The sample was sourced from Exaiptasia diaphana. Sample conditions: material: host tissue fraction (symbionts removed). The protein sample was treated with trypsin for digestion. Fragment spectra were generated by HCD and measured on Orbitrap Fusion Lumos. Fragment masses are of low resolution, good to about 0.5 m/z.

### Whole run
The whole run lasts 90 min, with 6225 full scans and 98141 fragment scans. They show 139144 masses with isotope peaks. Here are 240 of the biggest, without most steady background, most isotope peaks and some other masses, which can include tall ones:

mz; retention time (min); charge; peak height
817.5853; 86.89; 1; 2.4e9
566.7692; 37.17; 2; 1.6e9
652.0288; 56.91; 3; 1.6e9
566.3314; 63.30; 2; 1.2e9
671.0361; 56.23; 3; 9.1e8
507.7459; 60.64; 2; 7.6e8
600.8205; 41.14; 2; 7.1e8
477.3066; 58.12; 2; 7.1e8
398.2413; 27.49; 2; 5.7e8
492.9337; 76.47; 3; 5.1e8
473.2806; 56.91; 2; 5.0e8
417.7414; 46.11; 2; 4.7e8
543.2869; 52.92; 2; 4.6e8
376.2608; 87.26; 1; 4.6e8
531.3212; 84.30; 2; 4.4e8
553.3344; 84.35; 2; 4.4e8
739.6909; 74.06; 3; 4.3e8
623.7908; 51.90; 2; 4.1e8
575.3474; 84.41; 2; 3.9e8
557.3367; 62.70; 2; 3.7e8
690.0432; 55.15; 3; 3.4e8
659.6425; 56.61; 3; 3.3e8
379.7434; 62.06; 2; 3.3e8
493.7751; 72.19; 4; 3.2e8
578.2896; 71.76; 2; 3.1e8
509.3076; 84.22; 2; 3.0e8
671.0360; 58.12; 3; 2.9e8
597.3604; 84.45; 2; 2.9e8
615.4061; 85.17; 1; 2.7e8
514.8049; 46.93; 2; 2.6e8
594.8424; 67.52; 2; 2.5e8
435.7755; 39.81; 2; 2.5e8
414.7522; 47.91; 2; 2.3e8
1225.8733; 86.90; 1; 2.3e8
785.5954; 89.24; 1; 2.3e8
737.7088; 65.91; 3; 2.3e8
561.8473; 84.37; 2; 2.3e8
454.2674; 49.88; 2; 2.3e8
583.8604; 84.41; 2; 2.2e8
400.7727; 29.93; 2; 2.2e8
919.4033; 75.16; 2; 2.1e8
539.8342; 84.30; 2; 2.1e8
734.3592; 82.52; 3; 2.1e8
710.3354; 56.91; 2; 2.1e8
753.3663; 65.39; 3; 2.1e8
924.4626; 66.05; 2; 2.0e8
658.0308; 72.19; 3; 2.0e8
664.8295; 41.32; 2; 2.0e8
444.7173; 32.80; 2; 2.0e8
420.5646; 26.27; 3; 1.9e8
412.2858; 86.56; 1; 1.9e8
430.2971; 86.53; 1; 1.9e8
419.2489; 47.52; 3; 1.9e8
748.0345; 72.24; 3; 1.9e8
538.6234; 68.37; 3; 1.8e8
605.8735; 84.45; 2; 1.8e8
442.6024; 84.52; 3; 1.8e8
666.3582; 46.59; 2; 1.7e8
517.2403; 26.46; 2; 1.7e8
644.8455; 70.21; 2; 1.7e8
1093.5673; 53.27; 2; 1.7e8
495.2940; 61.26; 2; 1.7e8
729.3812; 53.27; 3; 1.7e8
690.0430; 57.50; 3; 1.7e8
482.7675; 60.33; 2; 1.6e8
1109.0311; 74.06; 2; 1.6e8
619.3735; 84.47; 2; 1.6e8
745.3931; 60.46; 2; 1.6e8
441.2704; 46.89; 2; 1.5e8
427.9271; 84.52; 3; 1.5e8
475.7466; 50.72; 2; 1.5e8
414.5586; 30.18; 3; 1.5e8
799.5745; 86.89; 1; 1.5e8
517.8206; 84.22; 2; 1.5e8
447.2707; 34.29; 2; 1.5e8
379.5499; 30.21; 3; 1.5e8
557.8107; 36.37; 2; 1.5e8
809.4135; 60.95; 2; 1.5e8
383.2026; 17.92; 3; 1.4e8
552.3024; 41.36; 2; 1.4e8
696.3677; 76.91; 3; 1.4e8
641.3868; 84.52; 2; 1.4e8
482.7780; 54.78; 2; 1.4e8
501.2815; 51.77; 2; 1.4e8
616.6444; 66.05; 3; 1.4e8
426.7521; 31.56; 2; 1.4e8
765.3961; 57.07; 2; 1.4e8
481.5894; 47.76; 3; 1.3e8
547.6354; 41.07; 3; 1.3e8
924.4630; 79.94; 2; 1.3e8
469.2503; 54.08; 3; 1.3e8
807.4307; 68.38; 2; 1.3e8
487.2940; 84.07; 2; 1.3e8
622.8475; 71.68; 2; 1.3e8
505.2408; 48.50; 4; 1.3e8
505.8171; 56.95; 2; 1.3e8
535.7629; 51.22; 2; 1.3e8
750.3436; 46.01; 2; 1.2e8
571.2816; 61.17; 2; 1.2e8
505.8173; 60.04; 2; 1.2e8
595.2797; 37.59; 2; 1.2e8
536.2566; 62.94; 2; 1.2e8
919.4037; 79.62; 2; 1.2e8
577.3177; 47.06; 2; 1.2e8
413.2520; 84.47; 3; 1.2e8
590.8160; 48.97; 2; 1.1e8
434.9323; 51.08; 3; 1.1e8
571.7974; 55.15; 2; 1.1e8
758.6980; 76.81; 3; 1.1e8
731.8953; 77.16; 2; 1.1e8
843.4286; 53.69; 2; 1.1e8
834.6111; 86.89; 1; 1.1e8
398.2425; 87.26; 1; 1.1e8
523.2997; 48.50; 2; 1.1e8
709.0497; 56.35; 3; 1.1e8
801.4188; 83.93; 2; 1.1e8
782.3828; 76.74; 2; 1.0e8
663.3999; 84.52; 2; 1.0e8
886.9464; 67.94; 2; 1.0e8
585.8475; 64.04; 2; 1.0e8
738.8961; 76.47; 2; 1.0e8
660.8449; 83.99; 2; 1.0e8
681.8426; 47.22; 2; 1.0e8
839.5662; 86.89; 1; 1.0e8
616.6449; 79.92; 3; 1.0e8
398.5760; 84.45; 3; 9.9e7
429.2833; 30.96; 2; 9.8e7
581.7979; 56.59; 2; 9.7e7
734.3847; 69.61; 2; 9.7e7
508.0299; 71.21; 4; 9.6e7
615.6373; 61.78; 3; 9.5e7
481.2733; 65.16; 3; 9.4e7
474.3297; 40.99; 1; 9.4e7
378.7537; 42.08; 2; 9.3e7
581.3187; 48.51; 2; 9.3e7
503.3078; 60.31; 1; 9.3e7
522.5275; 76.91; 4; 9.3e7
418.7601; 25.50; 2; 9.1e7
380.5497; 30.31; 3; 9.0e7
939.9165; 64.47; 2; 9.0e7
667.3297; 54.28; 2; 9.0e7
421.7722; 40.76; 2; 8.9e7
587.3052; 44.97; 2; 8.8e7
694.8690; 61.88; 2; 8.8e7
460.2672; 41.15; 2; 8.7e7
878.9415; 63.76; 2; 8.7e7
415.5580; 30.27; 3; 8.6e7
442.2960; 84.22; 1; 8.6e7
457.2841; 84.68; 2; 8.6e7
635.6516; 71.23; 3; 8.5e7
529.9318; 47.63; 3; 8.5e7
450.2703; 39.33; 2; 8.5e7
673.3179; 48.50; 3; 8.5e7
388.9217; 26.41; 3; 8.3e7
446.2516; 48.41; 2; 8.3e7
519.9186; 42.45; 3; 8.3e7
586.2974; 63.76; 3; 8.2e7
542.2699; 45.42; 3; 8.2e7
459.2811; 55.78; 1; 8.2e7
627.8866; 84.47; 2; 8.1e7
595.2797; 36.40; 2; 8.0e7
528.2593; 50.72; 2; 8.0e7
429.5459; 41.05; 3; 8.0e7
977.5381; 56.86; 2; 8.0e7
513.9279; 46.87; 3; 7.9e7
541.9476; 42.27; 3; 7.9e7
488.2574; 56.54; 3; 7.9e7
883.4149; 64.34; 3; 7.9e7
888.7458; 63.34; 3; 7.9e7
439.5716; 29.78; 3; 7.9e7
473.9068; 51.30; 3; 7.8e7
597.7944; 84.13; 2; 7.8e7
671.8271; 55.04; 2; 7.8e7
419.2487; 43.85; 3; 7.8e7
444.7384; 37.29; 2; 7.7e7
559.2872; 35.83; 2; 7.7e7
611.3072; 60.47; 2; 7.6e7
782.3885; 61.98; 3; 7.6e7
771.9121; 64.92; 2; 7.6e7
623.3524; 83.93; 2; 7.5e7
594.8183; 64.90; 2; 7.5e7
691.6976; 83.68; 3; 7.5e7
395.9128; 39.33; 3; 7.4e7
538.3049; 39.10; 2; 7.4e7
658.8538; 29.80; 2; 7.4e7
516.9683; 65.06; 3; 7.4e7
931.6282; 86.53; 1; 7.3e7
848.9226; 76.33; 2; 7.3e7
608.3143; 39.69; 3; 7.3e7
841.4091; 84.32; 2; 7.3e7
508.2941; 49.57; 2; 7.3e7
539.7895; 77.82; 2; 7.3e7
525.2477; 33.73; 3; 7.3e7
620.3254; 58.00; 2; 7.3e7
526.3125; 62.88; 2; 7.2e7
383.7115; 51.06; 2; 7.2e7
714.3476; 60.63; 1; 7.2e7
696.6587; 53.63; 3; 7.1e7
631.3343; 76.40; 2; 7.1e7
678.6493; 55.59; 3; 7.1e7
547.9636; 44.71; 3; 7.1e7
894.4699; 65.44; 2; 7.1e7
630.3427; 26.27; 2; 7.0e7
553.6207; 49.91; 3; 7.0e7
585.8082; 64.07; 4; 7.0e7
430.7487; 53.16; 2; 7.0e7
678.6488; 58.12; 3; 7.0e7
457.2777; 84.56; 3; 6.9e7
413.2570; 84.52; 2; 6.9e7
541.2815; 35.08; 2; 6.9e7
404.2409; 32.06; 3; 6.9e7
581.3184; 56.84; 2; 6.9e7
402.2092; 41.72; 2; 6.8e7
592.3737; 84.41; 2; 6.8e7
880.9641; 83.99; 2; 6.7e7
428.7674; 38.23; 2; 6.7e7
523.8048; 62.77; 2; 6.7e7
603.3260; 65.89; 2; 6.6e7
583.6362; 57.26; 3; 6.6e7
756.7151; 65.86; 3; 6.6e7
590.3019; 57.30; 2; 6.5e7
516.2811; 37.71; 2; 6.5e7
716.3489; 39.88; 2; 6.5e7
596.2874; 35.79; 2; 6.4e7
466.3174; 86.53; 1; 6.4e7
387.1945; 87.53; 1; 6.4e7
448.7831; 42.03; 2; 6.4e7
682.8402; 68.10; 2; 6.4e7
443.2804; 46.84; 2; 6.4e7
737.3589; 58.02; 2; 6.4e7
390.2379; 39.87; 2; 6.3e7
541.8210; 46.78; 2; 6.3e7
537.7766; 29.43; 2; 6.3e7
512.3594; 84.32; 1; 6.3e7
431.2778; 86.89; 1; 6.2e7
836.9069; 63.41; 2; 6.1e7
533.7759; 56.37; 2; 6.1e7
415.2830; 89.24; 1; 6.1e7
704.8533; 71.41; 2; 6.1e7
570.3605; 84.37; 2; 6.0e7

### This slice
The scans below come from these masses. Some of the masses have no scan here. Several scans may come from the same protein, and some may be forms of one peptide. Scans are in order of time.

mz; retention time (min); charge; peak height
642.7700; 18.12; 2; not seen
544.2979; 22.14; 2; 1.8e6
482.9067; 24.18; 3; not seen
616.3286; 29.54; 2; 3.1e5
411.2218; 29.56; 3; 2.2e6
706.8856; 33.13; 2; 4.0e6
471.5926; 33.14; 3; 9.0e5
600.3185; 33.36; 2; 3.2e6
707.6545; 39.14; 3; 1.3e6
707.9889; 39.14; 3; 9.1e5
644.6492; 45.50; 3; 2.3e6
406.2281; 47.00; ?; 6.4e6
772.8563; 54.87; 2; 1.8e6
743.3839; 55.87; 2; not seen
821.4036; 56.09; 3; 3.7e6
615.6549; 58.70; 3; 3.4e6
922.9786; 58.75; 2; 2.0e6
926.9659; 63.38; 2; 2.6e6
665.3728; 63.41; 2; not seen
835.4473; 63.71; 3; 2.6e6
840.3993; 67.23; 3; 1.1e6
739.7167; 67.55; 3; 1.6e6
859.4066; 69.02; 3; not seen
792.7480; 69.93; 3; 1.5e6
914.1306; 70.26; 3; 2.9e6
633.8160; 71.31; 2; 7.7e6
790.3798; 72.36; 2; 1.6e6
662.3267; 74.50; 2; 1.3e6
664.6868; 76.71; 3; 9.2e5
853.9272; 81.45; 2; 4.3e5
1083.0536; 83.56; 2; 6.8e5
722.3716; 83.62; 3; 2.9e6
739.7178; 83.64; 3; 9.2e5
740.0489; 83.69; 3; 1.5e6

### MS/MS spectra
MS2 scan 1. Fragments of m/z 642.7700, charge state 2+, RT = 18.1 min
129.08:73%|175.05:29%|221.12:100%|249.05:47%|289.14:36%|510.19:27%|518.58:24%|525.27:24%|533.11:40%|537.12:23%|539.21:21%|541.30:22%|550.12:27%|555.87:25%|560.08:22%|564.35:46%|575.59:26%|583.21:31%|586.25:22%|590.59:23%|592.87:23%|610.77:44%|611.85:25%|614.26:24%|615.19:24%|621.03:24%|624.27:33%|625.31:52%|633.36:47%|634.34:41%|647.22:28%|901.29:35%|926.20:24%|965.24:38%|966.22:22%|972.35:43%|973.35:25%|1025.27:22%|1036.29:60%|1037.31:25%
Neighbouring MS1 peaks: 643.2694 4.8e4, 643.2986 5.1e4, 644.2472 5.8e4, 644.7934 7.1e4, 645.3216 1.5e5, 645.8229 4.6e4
Fragment matches:
175.05: y1+
289.14: y2+
533.11: y4+
647.22: y5+
965.24: y8+
1036.29: y9+
518.58: y9++
249.05: b2+
221.12: a2+
633.36: precursor-H2O++
966.22: y8+ isotope
1037.31: y9+ isotope
First choice: TFAGNM(+15.99)NEDNR
Match confidence: 0.99
Could also be: none
Source protein: Talin (A0A913YQ65)

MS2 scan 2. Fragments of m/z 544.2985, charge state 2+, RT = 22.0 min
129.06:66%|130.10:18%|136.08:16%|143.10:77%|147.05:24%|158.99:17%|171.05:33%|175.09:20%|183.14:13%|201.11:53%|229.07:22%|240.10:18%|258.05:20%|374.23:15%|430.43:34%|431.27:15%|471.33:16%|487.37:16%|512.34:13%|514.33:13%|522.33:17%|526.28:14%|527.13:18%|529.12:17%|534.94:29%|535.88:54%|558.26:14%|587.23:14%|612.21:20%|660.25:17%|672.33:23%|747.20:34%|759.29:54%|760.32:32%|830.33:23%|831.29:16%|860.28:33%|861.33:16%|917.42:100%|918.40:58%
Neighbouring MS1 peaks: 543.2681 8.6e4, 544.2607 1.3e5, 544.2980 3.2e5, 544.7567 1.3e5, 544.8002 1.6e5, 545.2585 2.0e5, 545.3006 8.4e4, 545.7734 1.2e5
Fragment matches:
175.09: y1+
558.26: y5+
672.33: y6+
759.29: y7+
830.33: y8+
917.42: y9+
171.05: b2+
258.05: b3+
229.07: y2-NH3+
240.10: b3-H2O+
143.10: a2+
760.32: y7+ isotope
918.40: y9+ isotope
First choice: AVSASNQALAR
Match confidence: 0.98
Could also be: none
Source protein: Talin (A0A913YQ65)

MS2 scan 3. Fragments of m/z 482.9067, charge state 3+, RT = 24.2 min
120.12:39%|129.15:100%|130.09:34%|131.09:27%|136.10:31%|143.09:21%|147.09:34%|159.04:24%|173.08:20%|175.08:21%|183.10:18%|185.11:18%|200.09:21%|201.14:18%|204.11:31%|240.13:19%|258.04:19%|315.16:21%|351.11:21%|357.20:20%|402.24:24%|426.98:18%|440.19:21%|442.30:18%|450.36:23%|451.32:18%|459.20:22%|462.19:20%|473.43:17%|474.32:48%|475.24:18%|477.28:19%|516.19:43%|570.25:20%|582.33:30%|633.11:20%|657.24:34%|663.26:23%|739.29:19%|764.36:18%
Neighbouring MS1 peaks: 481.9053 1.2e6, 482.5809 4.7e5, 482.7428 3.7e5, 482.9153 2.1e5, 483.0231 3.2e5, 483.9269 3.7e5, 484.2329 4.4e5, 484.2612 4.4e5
Fragment matches: none
First choice: no reliable match

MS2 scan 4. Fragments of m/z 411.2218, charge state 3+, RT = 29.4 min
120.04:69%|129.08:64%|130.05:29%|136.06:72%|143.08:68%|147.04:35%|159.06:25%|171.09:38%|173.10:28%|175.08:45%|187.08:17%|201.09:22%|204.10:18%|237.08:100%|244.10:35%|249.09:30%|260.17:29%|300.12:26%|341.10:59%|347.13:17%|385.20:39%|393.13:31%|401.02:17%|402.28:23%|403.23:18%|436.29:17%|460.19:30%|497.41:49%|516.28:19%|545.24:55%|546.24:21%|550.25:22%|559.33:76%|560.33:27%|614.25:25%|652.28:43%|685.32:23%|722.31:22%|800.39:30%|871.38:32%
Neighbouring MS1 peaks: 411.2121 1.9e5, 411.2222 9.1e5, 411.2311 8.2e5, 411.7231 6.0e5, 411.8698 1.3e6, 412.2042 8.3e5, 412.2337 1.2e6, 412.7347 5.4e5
Fragment matches:
175.08: y1+
385.20: y3+
614.25: y5+
685.32: y6+
800.39: y7+
401.02: y7++
871.38: y8+
436.29: y8++
516.28: y9++
201.09: b2+
173.10: a2+
First choice: LSC(+57.02)ADATKPLR
Match confidence: 0.98
Could also be: none
Source protein: Talin (A0A913YQ65)

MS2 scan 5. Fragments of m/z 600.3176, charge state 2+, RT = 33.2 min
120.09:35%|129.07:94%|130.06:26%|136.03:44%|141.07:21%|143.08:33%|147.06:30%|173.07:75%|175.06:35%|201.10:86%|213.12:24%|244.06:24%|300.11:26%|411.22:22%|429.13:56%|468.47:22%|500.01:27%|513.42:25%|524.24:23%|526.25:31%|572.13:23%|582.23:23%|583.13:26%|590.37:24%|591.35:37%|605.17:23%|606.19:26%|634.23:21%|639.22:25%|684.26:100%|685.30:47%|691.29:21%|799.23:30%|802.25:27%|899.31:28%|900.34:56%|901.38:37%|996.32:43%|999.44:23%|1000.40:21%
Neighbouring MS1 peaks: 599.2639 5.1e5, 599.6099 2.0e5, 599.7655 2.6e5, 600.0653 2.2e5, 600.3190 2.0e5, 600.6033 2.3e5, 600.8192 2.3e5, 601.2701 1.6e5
Fragment matches:
147.06: y1+
429.13: y4+
684.26: y7+
799.23: y8+
900.34: y9+
999.44: y10+
201.10: b2+
300.11: b3+
129.07: y1-H2O+
411.22: y4-H2O+
173.07: a2+
591.35: precursor-H2O++
685.30: y7+ isotope
901.38: y9+ isotope
First choice: SLVTDPSAPNAK
Match confidence: 0.99
Could also be: none
Source protein: Talin (A0A913YQ65)

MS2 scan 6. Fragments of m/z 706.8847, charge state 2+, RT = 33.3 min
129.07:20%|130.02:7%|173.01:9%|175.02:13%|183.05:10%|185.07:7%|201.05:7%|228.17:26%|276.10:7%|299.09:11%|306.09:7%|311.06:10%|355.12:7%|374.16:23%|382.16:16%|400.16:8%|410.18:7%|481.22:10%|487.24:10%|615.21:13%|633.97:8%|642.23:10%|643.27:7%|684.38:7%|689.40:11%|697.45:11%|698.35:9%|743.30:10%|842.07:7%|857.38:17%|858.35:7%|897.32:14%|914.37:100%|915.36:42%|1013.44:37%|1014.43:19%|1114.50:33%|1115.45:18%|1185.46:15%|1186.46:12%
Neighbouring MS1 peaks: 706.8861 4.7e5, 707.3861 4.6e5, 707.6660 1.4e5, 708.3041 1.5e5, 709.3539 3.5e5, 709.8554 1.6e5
Fragment matches:
175.02: y1+
374.16: y3+
487.24: y4+
615.21: y5+
743.30: y6+
857.38: y7+
914.37: y8+
1013.44: y9+
1114.50: y10+
1185.46: y11+
129.07: b2+
228.17: b3+
299.09: b4+
400.16: b5+
897.32: y8-NH3+
633.97: y12-H2O++
382.16: b5-H2O+
481.22: b6-H2O+
642.23: a8+
858.35: y7+ isotope
915.36: y8+ isotope
1014.43: y9+ isotope
1115.45: y10+ isotope
1186.46: y11+ isotope
First choice: GAVATVGNQQIAQR
Match confidence: 0.99
Could also be: none
Source protein: Talin (A0A913YQ65)

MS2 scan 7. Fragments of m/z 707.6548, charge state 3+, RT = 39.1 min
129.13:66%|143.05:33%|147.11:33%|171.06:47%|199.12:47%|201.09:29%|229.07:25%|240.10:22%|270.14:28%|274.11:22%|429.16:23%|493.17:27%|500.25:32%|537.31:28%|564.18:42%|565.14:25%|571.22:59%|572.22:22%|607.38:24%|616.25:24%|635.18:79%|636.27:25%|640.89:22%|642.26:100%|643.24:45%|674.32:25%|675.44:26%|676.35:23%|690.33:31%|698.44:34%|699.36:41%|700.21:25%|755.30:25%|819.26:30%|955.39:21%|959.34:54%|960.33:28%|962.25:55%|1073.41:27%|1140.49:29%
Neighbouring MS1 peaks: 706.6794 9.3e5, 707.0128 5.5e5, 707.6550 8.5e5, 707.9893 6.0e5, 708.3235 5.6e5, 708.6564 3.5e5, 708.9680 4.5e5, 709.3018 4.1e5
Fragment matches:
493.17: y4+
564.18: y5+
635.18: y6+
819.26: y8+
962.25: y19++
199.12: b2+
270.14: b3+
607.38: b12-H2O++
699.36: b14-H2O++
171.06: a2+
571.22: a7+
636.27: y6+ isotope
First choice: VVAAGNSC(+57.02)NQDDAIAAANM(+15.99)GR
Match confidence: 0.90
Could also be: none
Source protein: Talin (A0A913YQ65)

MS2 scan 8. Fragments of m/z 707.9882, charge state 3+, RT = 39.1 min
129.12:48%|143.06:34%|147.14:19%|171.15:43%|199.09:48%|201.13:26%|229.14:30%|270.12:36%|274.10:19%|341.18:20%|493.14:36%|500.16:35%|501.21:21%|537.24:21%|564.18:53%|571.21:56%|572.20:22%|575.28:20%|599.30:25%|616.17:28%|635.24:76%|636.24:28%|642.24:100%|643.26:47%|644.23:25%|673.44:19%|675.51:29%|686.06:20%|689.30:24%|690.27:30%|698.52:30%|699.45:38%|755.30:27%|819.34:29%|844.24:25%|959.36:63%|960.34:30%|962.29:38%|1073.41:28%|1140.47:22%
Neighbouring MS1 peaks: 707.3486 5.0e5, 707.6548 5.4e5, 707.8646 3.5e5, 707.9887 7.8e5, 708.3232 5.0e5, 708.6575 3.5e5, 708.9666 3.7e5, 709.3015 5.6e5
Fragment matches:
493.14: y4+
564.18: y5+
635.24: y6+
819.34: y8+
962.29: y19++
199.09: b2+
270.12: b3+
341.18: b4+
599.30: b7+
689.30: y7-NH3+
699.45: b14-H2O++
171.15: a2+
571.21: a7+
636.24: y6+ isotope
First choice: VVAAGNSC(+57.02)NQDDAIAAANM(+15.99)GR isolated at M+1
Match confidence: 0.90
Could also be: none
Source protein: Talin (A0A913YQ65)

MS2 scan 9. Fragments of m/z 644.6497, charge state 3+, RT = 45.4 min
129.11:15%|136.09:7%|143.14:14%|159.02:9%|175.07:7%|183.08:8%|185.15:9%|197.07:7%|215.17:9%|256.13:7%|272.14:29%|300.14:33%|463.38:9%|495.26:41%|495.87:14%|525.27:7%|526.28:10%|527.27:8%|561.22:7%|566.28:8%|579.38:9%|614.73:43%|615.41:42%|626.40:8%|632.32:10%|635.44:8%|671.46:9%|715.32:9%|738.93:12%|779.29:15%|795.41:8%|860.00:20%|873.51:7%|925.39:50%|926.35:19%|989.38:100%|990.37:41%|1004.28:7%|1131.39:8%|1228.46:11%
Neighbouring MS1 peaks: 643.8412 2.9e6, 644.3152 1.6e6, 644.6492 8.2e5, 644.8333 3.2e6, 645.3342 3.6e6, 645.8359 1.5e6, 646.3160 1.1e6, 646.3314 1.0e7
Fragment matches:
175.07: y1+
1131.39: y11+
566.28: y11++
1228.46: y12+
614.73: y12++
671.46: y13++
129.11: b2+
256.13: b4-NH3+
136.09: Imm-Y
First choice: GAGSSTEIPGGGSEGYHVLR isolated at M+1
Match confidence: 0.90
Could also be: none
Source protein: PDZ GRASP-type domain-containing protein (A0A913WS08)

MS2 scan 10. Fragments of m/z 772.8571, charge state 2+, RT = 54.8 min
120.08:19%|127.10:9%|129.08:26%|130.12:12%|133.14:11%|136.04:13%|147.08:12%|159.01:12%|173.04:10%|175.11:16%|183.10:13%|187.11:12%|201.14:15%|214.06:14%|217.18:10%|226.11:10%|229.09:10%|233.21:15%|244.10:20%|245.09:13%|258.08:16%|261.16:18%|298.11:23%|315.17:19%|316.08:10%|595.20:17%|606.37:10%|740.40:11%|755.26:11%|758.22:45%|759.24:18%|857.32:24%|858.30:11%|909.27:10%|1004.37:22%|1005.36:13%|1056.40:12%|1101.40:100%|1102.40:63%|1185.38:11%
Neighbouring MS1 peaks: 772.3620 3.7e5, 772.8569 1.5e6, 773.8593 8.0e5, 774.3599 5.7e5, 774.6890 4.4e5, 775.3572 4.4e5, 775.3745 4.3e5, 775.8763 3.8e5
Fragment matches:
175.11: y1+
595.20: y4+
758.22: y5+
857.32: y6+
1004.37: y7+
1101.40: y8+
201.14: b2+
606.37: y9-H2O++
183.10: b2-H2O+
298.11: b3-H2O+
173.04: a2+
120.08: Imm-F
136.04: Imm-Y
759.24: y5+ isotope
858.30: y6+ isotope
1005.36: y7+ isotope
1102.40: y8+ isotope
First choice: EADQPFVYYQER
Match confidence: 0.99
Could also be: none
Source protein: Talin (A0A913YQ65)

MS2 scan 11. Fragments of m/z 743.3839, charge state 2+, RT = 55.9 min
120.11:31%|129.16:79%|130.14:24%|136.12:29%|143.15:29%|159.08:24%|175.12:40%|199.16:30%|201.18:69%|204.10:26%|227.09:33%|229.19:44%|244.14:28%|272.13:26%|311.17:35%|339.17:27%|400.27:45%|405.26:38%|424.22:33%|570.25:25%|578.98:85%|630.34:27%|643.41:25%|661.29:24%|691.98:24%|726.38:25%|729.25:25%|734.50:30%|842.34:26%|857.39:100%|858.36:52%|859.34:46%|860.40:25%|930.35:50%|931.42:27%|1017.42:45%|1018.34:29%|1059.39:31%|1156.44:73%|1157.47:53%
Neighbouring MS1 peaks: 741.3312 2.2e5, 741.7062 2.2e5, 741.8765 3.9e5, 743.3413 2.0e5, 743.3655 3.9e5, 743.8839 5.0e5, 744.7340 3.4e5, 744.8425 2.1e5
Fragment matches:
175.12: y1+
630.34: y5+
859.34: y7+
930.35: y8+
1059.39: y9+
1156.44: y10+
578.98: y10++
229.19: b2+
842.34: y7-NH3+
734.50: precursor-H2O++
860.40: y7+ isotope
931.42: y8+ isotope
1157.47: y10+ isotope
First choice: DITPEATQQVLDR
Match confidence: 0.99
Could also be: none
Source protein: MoaB/Mog domain-containing protein (A0A913XT15)

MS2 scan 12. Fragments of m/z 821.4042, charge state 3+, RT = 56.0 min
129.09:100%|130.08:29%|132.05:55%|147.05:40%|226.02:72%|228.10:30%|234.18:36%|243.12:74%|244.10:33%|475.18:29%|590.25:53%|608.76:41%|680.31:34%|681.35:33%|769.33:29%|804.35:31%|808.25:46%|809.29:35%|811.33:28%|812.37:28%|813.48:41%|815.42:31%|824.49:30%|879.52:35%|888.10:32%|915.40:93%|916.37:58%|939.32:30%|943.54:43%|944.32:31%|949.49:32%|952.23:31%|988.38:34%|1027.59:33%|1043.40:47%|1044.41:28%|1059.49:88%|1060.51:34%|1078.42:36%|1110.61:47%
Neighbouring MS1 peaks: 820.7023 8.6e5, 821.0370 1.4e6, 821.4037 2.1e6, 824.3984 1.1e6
Fragment matches:
147.05: y1+
234.18: y2+
475.18: y4+
590.25: y5+
915.40: y8+
888.10: y15++
952.23: y16++
1059.49: y18++
243.12: b2+
1043.40: b9+
129.09: y1-H2O+
226.02: b2-NH3+
916.37: y8+ isotope
1044.41: b9+ isotope
First choice: NQTSQQQLDDM(+15.99)IKPVEDQISK isolated at M+1
Match confidence: 0.99
Could also be: none
Source protein: Talin (A0A913YQ65)

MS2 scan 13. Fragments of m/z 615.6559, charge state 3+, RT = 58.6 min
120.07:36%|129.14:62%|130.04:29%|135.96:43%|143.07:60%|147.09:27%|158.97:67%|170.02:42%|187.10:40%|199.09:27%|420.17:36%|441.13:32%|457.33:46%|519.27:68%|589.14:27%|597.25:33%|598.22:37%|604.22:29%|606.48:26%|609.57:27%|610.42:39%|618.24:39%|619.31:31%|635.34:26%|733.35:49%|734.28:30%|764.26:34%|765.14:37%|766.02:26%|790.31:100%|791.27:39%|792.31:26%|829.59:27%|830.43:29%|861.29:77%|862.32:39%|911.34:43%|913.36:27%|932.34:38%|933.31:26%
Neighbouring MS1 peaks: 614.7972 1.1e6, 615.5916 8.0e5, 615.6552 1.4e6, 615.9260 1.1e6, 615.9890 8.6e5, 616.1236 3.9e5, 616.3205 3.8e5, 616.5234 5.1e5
Fragment matches:
420.17: y4+
519.27: y5+
618.24: y6+
733.35: y7+
790.31: y8+
861.29: y9+
932.34: y10+
830.43: y18++
187.10: b2+
913.36: b10+
457.33: b10++
597.25: b7-H2O+
598.22: b7-NH3+
158.97: a2+
609.57: precursor-H2O+++
734.28: y7+ isotope
791.27: y8+ isotope
862.32: y9+ isotope
933.31: y10+ isotope
First choice: VSQTGAALNAAAGDVVSASR
Match confidence: 0.90
Could also be: none
Source protein: Talin (A0A913YQ65)

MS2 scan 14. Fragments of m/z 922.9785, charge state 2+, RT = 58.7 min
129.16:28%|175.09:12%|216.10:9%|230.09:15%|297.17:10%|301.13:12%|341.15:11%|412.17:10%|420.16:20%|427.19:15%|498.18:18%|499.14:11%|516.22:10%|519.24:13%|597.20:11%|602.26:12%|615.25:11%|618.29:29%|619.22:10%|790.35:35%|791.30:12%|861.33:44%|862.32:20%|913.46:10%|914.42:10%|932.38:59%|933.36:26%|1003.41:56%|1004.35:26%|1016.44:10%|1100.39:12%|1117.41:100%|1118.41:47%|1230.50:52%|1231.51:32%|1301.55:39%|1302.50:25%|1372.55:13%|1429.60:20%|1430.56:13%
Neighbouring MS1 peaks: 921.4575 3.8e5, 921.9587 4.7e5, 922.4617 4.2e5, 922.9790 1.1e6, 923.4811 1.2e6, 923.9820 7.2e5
Same neutral mass as scan 13, in a different charge state and at about the same time. The peaks in common include that scan's b10+, y4+, y5+, y6+, y8+, y9+ and y10+.
Fragment matches:
175.09: y1+
420.16: y4+
519.24: y5+
618.29: y6+
790.35: y8+
861.33: y9+
932.38: y10+
1003.41: y11+
1117.41: y12+
1230.50: y13+
1301.55: y14+
1372.55: y15+
1429.60: y16+
615.25: b7+
913.46: b10+
1100.39: y12-NH3+
297.17: b3-H2O+
597.20: b7-H2O+
516.22: a6+
619.22: y6+ isotope
791.30: y8+ isotope
862.32: y9+ isotope
933.36: y10+ isotope
1004.35: y11+ isotope
1118.41: y12+ isotope
1231.51: y13+ isotope
1302.50: y14+ isotope
1430.56: y16+ isotope
First choice: VSQTGAALNAAAGDVVSASR
Match confidence: 0.99
Could also be: none
Source protein: Talin (A0A913YQ65)

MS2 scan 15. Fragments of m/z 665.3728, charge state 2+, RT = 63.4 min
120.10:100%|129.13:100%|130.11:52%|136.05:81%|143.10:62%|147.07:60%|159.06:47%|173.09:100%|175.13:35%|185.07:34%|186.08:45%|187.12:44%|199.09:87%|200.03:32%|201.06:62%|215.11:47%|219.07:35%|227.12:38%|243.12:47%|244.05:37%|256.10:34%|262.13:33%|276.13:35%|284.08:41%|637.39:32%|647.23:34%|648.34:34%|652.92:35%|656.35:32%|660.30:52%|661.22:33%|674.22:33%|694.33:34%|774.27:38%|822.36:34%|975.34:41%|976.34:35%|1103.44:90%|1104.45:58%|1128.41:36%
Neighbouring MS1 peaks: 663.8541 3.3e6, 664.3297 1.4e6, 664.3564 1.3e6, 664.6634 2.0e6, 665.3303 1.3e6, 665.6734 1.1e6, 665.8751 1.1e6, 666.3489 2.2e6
Fragment matches:
175.13: y1+
262.13: y2+
660.30: y6+
975.34: y9+
1103.44: y11+
227.12: b2+
284.08: b3+
822.36: b9-H2O+
199.09: a2+
256.10: a3+
656.35: precursor-H2O++
1104.45: y11+ isotope
First choice: LLGADSIAVVESR
Match confidence: 0.99
Could also be: none
Source protein: Mitogen-activated protein kinase kinase kinase kinase (A0A913WRL8)

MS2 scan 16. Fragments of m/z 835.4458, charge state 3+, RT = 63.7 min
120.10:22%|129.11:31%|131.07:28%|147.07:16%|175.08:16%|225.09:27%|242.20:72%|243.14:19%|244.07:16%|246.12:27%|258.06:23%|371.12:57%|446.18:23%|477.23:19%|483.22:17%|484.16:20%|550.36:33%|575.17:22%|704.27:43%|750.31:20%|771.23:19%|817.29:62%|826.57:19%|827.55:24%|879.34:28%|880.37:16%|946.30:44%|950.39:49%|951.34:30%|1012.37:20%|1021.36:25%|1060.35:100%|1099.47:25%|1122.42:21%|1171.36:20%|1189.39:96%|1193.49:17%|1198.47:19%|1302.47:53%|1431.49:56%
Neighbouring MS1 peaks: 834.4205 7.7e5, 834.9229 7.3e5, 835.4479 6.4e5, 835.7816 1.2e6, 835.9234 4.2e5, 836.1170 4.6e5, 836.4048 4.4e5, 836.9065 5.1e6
Fragment matches:
147.07: y1+
477.23: y5+
750.31: y8+
879.34: y9+
950.39: y10+
1021.36: y11+
1122.42: y12+
1193.49: y13+
483.22: b5+
1099.47: b11+
550.36: b11++
1198.47: b12+
129.11: y1-H2O+
225.09: b2-NH3+
242.20: b2+ or b5++
880.37: y9+ isotope
951.34: y10+ isotope
First choice: KLVAAAQSSQDVLATAAESSVGSVSK
Match confidence: 0.90
Could also be: none
Source protein: Talin (A0A913YQ65)

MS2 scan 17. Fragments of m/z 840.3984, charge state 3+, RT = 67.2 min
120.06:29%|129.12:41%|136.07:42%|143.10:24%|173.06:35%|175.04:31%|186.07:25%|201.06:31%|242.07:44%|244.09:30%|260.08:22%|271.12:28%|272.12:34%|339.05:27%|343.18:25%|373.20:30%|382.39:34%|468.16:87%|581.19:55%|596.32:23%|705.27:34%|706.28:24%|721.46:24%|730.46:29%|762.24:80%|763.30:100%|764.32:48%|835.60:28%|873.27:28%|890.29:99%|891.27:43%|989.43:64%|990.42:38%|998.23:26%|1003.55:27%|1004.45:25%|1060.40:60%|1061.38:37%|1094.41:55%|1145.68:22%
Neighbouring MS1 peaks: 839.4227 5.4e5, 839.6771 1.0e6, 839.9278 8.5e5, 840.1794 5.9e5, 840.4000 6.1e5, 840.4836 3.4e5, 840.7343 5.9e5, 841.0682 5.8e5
Fragment matches:
175.04: y1+
705.27: y6+
762.24: y7+
890.29: y8+
989.43: y9+
1060.40: y10+
201.06: b2+
272.12: b3+
343.18: b4+
730.46: b15++
873.27: y8-NH3+
721.46: b15-H2O++
173.06: a2+
244.09: a3+
891.27: y8+ isotope
990.42: y9+ isotope
1061.38: y10+ isotope
First choice: TVAAATQTLC(+57.02)DAANAAVQGNASEER
Match confidence: 0.90
Could also be: none
Source protein: Talin (A0A913YQ65)

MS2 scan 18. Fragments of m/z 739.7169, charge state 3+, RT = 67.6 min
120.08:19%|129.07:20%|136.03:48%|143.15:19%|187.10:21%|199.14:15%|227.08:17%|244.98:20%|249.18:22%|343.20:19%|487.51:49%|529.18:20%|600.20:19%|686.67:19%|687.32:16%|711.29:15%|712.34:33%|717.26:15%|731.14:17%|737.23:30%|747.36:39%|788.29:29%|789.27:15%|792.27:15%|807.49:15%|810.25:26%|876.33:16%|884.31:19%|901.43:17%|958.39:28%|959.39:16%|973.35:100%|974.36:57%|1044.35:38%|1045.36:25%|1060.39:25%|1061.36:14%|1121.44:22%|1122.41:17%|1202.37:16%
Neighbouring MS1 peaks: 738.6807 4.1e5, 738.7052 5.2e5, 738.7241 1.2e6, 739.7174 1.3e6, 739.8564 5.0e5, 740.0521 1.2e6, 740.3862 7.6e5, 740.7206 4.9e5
Fragment matches:
343.20: y3+
529.18: y5+
600.20: y6+
747.36: y7+
876.33: y8+
1060.39: y10+
810.25: b8+
1044.35: b10+
792.27: b8-H2O+
487.51: b9++ or y9++
973.35: y9+ or b9+
120.08: Imm-F
136.03: Imm-Y
1045.36: b10+ isotope
1061.36: y10+ isotope
First choice: NSVHSLTAYALSPEFASVPAR
Match confidence: 0.99
Could also be: none
Source protein: Talin (A0A913YQ65)

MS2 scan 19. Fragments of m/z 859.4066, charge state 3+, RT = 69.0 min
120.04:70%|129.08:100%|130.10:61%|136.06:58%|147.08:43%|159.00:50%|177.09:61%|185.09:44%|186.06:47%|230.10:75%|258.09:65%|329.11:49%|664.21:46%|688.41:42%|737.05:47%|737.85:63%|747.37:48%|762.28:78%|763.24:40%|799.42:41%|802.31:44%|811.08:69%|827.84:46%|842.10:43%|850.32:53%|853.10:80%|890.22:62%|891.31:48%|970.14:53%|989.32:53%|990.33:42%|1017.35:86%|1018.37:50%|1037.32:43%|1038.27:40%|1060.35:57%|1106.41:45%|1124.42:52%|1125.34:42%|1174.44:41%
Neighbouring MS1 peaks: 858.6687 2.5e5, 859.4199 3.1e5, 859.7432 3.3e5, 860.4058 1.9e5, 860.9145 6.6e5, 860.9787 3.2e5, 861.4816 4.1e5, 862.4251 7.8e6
Fragment matches:
762.28: y7+
890.22: y8+
989.32: y9+
1060.35: y10+
1124.42: y22++
159.00: b1+
258.09: b2+
329.11: b3+
230.10: a2+
763.24: y7+ isotope
990.33: y9+ isotope
First choice: (+57.02)-TVAAATQTLC(+57.02)DAANAAVQGNASEER
Match confidence: 0.35
Could also be: none
Source protein: Talin (A0A913YQ65), if the peptide is right

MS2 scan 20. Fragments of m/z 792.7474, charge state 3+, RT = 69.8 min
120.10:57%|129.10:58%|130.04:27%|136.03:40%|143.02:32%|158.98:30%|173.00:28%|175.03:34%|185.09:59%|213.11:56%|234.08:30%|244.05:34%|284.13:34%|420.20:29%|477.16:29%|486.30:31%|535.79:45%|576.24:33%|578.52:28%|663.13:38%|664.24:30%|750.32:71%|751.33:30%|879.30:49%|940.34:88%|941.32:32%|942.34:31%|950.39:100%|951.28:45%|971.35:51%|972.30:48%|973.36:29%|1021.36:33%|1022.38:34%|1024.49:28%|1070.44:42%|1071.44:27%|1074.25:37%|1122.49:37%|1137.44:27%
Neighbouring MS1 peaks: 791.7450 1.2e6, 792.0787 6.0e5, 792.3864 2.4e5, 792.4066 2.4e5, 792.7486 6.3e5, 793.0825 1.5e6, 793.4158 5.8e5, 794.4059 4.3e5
Compared with scan 16, this peptide measures about 128.10 Da lighter. Shared peaks include scan 16's y5+, y8+, y9+, y10+, y11+ and y12+. Shifted by that mass: that scan's b11+ to 971.35 (b10+ here), b12+ to 1070.44 (b11+ here).
Fragment matches:
234.08: y2+
420.20: y4+
477.16: y5+
576.24: y6+
750.32: y8+
879.30: y9+
950.39: y10+
1021.36: y11+
1122.49: y12+
213.11: b2+
284.13: b3+
971.35: b10+
1070.44: b11+
1022.38: b22++
129.10: y1-H2O+
185.09: a2+
751.33: y8+ isotope
951.28: y10+ isotope
1071.44: b11+ isotope
First choice: LVAAAQSSQDVLATAAESSVGSVSK
Match confidence: 0.99
Could also be: none
Source protein: Talin (A0A913YQ65)

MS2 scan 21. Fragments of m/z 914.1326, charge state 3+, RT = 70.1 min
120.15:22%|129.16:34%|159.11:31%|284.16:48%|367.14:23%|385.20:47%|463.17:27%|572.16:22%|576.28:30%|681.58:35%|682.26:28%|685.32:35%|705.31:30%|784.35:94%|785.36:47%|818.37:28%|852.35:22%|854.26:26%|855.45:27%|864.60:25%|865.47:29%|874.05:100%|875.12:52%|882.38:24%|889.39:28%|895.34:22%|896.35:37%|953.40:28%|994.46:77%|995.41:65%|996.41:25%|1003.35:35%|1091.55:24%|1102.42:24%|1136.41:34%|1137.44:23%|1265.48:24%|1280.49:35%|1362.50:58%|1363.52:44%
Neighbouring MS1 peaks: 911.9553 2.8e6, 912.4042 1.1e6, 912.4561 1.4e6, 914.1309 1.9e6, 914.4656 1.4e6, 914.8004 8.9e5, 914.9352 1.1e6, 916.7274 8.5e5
Fragment matches:
463.17: y5+
576.28: y6+
705.31: y7+
818.37: y8+
889.39: y9+
1136.41: y11+
1265.48: y12+
1362.50: y13+
681.58: y13++
874.05: y17++
572.16: b6+
685.32: b7+
784.35: b8+
994.46: b10+
1091.55: b11+
953.40: b19-NH3++ or b19-H2O++
785.36: b8+ isotope
1137.44: y11+ isotope
1363.52: y13+ isotope
First choice: AADKGELVPLPGETPESC(+57.02)ALELGATSK
Match confidence: 0.99
Could also be: none
Source protein: Talin (A0A913YQ65)

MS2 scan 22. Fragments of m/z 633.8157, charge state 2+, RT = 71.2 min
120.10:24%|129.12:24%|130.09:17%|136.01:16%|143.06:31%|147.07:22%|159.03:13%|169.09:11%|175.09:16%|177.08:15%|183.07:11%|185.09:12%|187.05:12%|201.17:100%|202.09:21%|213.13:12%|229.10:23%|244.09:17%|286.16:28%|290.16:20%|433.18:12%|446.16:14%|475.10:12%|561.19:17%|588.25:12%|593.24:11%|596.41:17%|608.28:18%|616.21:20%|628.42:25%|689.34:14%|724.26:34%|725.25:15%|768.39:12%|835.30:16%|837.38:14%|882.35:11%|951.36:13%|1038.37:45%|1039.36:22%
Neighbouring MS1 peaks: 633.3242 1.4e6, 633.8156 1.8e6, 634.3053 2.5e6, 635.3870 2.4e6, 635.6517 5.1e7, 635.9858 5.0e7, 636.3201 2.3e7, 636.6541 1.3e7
Fragment matches:
147.07: y1+
446.16: y4+
561.19: y5+
724.26: y6+
837.38: y7+
951.36: y8+
1038.37: y9+
229.10: b2+
129.12: y1-H2O+
689.34: b6-NH3+
201.17: a2+
136.01: Imm-Y
725.25: y6+ isotope
1039.36: y9+ isotope
First choice: DISNLYDDIAK
Match confidence: 0.99
Could also be: none
Source protein: Talin (A0A913YQ65)

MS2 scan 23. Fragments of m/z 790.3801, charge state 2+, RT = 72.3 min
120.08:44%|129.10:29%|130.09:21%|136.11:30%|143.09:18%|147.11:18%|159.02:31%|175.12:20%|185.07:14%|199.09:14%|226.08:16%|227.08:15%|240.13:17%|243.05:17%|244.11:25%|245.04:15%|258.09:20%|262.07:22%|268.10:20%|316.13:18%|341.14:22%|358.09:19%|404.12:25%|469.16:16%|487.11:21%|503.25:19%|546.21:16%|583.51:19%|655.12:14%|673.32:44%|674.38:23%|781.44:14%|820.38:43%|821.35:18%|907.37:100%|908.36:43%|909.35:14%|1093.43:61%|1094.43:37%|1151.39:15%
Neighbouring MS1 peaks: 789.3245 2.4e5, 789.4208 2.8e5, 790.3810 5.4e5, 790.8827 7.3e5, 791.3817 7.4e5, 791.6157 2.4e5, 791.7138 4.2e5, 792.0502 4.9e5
Fragment matches:
175.12: y1+
404.12: y4+
503.25: y5+
673.32: y7+
820.38: y8+
907.37: y9+
1093.43: y10+
487.11: b4+
341.14: b3-H2O+
469.16: b4-H2O+
655.12: b5-H2O+
781.44: precursor-H2O++
120.08: Imm-F
159.02: Imm-W
674.38: y7+ isotope
821.35: y8+ isotope
908.36: y9+ isotope
1094.43: y10+ isotope
First choice: EDNQWSFGLVSAAR
Match confidence: 0.99
Could also be: none
Source protein: Talin (A0A913YQ65)

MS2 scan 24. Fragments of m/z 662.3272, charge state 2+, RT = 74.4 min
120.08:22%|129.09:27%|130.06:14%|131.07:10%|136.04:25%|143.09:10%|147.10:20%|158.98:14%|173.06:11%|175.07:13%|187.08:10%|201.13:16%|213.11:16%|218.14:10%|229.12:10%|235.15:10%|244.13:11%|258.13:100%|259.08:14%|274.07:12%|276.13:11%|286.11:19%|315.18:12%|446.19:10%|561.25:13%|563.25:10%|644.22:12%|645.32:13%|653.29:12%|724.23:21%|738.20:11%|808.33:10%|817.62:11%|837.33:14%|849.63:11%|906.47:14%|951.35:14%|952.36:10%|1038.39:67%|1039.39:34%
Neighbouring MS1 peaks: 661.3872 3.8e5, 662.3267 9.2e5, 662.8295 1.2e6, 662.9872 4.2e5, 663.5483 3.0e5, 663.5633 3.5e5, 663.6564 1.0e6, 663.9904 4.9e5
Relative to scan 22, the neutral mass is about 57.02 Da heavier. Shared peaks include that scan's y1+, y4+, y5+, y6+, y7+, y8+ and y9+. Shifted by that mass: scan 22's b2+ to 286.11.
Fragment matches:
147.10: y1+
218.14: y2+
446.19: y4+
561.25: y5+
724.23: y6+
837.33: y7+
951.35: y8+
1038.39: y9+
173.06: b1+
286.11: b2+
129.09: y1-H2O+
201.13: y2-NH3+
258.13: a2+
653.29: precursor-H2O++
136.04: Imm-Y
952.36: y8+ isotope
1039.39: y9+ isotope
First choice: (+57.02)-DISNLYDDIAK
Match confidence: 0.55
Could also be: D(+57.02)ISNLYDDIAK (0.35)
Source protein: Talin (A0A913YQ65)

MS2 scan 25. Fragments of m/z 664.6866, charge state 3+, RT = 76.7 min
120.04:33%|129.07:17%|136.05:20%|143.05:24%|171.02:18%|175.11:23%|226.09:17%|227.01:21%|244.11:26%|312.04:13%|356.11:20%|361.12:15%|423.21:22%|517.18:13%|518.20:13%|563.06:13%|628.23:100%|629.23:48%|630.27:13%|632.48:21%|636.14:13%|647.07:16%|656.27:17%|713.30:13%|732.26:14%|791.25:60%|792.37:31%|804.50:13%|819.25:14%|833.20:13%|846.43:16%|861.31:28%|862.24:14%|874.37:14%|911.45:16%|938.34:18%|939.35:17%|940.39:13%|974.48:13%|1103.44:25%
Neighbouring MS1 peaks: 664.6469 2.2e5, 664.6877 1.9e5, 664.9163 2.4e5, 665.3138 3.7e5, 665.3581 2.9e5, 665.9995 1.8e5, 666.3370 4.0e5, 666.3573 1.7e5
Fragment matches:
175.11: y1+
517.18: y4+
732.26: y6+
833.20: y7+
563.06: y9++
791.25: y13++
911.45: y15++
171.02: b2+
628.23: y5-NH3+
143.05: a2+
136.05: Imm-Y
629.23: y5-NH3+ isotope
First choice: AVIQDLLDKYTSQVNER
Match confidence: 0.90
Could also be: none
Source protein: Mitogen-activated protein kinase kinase kinase kinase (A0A913WRL8)

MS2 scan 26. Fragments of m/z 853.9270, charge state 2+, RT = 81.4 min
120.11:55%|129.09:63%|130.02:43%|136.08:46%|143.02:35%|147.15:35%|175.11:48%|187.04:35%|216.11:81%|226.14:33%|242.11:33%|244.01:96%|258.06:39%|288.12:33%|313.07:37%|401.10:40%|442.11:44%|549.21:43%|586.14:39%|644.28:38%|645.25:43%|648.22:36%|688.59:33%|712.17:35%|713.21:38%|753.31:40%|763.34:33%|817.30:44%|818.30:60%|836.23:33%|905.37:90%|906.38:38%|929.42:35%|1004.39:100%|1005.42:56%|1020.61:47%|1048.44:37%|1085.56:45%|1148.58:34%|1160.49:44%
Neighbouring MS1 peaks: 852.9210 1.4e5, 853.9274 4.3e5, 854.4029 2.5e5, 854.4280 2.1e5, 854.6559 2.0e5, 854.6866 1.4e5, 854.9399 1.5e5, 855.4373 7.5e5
Fragment matches:
549.21: y5+
648.22: y6+
818.30: y8+
905.37: y9+
1004.39: y10+
1160.49: y12+
244.01: b2+
906.38: y9+ isotope
1005.42: y10+ isotope
First choice: D(+57.02)ASESGVVSGLVDSISK
Match confidence: 0.45
Could also be: (+57.02)-DASESGVVSGLVDSISK (0.20)
Source protein: Talin (A0A913YQ65), if the peptide is right

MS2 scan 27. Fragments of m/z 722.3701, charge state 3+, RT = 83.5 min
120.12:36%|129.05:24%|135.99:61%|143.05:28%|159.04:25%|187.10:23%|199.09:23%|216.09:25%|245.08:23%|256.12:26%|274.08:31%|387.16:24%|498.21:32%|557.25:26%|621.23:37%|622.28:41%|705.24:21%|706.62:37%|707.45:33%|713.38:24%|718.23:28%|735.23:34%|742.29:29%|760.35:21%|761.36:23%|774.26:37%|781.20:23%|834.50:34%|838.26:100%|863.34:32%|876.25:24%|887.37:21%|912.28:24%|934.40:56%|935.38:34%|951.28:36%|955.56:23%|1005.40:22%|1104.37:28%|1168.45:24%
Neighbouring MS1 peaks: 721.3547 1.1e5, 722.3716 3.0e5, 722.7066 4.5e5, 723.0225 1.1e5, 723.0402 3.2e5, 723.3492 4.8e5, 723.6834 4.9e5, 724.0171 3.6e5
Fragment matches:
622.28: y5+
735.23: y6+
863.34: y7+
934.40: y8+
1005.40: y9+
1168.45: y10+
955.56: y17++
143.05: b2+
256.12: b3+
887.37: b17++
129.05: y1-H2O+
718.23: y6-NH3+
120.12: Imm-F
135.99: Imm-Y
935.38: y8+ isotope
First choice: AALPTIGEPM(+15.99)YAAQLDNFVK
Match confidence: 0.90
Could also be: none
Source protein: Talin (A0A913YQ65)

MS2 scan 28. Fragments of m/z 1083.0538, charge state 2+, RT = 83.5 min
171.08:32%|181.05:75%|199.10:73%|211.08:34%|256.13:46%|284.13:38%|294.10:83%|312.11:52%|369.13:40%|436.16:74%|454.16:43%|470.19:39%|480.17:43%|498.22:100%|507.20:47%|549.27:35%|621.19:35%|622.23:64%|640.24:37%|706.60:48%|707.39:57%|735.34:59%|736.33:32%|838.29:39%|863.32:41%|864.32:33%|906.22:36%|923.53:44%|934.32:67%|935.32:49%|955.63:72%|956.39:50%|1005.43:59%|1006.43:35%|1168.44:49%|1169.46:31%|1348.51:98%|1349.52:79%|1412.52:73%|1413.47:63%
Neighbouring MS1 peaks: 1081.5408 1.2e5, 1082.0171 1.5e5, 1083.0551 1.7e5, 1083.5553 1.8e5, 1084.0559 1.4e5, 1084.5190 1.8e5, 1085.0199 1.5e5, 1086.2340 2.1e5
Same neutral mass as scan 27, in a different charge state and at about the same time. The peaks in common include scan 27's b3+, y5+, y6+, y7+, y8+, y9+, y10+ and y17++.
Fragment matches:
507.20: y4+
622.23: y5+
735.34: y6+
863.32: y7+
934.32: y8+
1005.43: y9+
1168.44: y10+
1412.52: y12+
955.63: y17++
256.13: b3+
454.16: b5+
436.16: b5-H2O+
549.27: b6-H2O+
736.33: y6+ isotope
935.32: y8+ isotope
1006.43: y9+ isotope
1169.46: y10+ isotope
1413.47: y12+ isotope
First choice: AALPTIGEPM(+15.99)YAAQLDNFVK
Match confidence: 0.99
Could also be: none
Source protein: Talin (A0A913YQ65)

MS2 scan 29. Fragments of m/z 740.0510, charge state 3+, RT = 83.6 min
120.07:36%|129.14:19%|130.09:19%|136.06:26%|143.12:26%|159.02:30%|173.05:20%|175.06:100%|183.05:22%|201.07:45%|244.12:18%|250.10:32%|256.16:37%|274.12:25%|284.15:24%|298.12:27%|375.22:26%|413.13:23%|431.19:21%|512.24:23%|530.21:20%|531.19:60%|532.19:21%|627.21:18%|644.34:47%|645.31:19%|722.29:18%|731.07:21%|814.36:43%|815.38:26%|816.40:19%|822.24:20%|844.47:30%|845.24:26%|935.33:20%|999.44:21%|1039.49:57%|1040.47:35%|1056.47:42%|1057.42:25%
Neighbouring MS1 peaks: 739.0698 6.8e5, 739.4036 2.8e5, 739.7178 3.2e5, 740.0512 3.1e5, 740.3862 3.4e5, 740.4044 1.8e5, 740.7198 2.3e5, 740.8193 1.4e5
Fragment matches:
175.06: y1+
375.22: y3+
531.19: y5+
644.34: y6+
814.36: y8+
999.44: y10+
1056.47: y11+
844.47: y16++
530.21: b5+
627.21: b6+
731.07: b14++
298.12: b3-H2O+
512.24: b5-H2O+
201.07: a2+
159.02: Imm-W
532.19: y5+ isotope
645.31: y6+ isotope
815.38: y8+ isotope
1057.42: y11+ isotope
First choice: EVSITPSNM(+15.99)WGGQGLLGVSIR isolated at M+1
Match confidence: 0.90
Could also be: none
Source protein: PDZ GRASP-type domain-containing protein (A0A913WS08)

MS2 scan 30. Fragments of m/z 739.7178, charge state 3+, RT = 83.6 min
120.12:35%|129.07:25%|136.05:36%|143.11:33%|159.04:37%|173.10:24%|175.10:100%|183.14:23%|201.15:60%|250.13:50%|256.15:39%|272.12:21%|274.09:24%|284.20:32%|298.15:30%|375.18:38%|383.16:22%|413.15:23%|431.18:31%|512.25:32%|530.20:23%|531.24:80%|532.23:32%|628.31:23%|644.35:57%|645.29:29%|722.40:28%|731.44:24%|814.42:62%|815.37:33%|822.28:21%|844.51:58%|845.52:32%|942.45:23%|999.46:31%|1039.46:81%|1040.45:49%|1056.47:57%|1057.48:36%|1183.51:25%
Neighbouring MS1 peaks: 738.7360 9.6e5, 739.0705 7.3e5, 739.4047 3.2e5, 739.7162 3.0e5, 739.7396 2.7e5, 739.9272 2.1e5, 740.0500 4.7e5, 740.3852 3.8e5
Fragment matches:
175.10: y1+
375.18: y3+
531.24: y5+
644.35: y6+
814.42: y8+
942.45: y9+
999.46: y10+
1056.47: y11+
844.51: y16++
530.20: b5+
298.15: b3-H2O+
512.25: b5-H2O+
201.15: a2+
159.04: Imm-W
532.23: y5+ isotope
645.29: y6+ isotope
815.37: y8+ isotope
1057.48: y11+ isotope
First choice: EVSITPSNM(+15.99)WGGQGLLGVSIR
Match confidence: 0.90
Could also be: none
Source protein: PDZ GRASP-type domain-containing protein (A0A913WS08)

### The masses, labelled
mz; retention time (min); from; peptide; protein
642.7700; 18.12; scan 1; TFAGNM(+15.99)NEDNR; Talin (A0A913YQ65)
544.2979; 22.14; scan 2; AVSASNQALAR; Talin (A0A913YQ65)
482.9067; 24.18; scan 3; no label; -
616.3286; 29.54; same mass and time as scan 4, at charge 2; LSC(+57.02)ADATKPLR; Talin (A0A913YQ65)
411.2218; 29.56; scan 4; LSC(+57.02)ADATKPLR; Talin (A0A913YQ65)
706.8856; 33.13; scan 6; GAVATVGNQQIAQR; Talin (A0A913YQ65)
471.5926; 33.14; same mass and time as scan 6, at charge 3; GAVATVGNQQIAQR; Talin (A0A913YQ65)
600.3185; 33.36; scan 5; SLVTDPSAPNAK; Talin (A0A913YQ65)
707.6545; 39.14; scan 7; VVAAGNSC(+57.02)NQDDAIAAANM(+15.99)GR; Talin (A0A913YQ65)
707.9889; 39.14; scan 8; VVAAGNSC(+57.02)NQDDAIAAANM(+15.99)GR isolated at M+1; Talin (A0A913YQ65)
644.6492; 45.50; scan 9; GAGSSTEIPGGGSEGYHVLR isolated at M+1; PDZ GRASP-type domain-containing protein (A0A913WS08)
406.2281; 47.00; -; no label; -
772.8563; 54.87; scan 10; EADQPFVYYQER; Talin (A0A913YQ65)
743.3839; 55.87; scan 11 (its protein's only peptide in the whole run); DITPEATQQVLDR; MoaB/Mog domain-containing protein (A0A913XT15) (rests on one peptide)
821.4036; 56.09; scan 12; NQTSQQQLDDM(+15.99)IKPVEDQISK isolated at M+1; Talin (A0A913YQ65)
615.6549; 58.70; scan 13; VSQTGAALNAAAGDVVSASR; Talin (A0A913YQ65)
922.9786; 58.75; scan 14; VSQTGAALNAAAGDVVSASR; Talin (A0A913YQ65)
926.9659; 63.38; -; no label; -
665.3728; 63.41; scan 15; LLGADSIAVVESR; Mitogen-activated protein kinase kinase kinase kinase (A0A913WRL8)
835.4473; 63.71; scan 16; KLVAAAQSSQDVLATAAESSVGSVSK; Talin (A0A913YQ65)
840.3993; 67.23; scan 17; TVAAATQTLC(+57.02)DAANAAVQGNASEER; Talin (A0A913YQ65)
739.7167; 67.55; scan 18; NSVHSLTAYALSPEFASVPAR; Talin (A0A913YQ65)
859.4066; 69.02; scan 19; (+57.02)-TVAAATQTLC(+57.02)DAANAAVQGNASEER (only a guess); Talin (A0A913YQ65), if the peptide is right
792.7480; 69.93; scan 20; LVAAAQSSQDVLATAAESSVGSVSK; Talin (A0A913YQ65)
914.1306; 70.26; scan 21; AADKGELVPLPGETPESC(+57.02)ALELGATSK; Talin (A0A913YQ65)
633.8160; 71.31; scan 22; DISNLYDDIAK; Talin (A0A913YQ65)
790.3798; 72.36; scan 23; EDNQWSFGLVSAAR; Talin (A0A913YQ65)
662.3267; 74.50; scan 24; (+57.02)-DISNLYDDIAK (site uncertain); Talin (A0A913YQ65)
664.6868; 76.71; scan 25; AVIQDLLDKYTSQVNER; Mitogen-activated protein kinase kinase kinase kinase (A0A913WRL8)
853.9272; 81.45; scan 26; D(+57.02)ASESGVVSGLVDSISK (only a guess); Talin (A0A913YQ65), if the peptide is right
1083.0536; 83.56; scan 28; AALPTIGEPM(+15.99)YAAQLDNFVK; Talin (A0A913YQ65)
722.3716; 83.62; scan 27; AALPTIGEPM(+15.99)YAAQLDNFVK; Talin (A0A913YQ65)
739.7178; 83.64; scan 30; EVSITPSNM(+15.99)WGGQGLLGVSIR; PDZ GRASP-type domain-containing protein (A0A913WS08)
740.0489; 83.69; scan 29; EVSITPSNM(+15.99)WGGQGLLGVSIR isolated at M+1; PDZ GRASP-type domain-containing protein (A0A913WS08)

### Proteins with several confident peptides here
- Scans 1, 2, 4, 5, 6, 7, 8, 10, 12, 13, 14, 16, 17, 18, 20, 21, 22, 23, 24, 27 and 28: 17 peptides of Talin (A0A913YQ65). These scans cover residues 967-987, 1028-1047, 1092-1118, 1237-1247, 1264-1283, 1343-1354, 1567-1609, 1872-1883, 1915-1925, 1929-1942, 2060-2085, 2169-2189 and 2353-2391 of its 2512 residues. Scans 19 and 26 may belong here too.
- Scans 9, 29 and 30: 2 peptides of PDZ GRASP-type domain-containing protein (A0A913WS08). These scans cover residues 2-21 and 81-101 of its 476 residues.
- Scans 15 and 25: 2 peptides of Mitogen-activated protein kinase kinase kinase kinase (A0A913WRL8). These scans cover residues 282-298 and 765-777 of its 798 residues.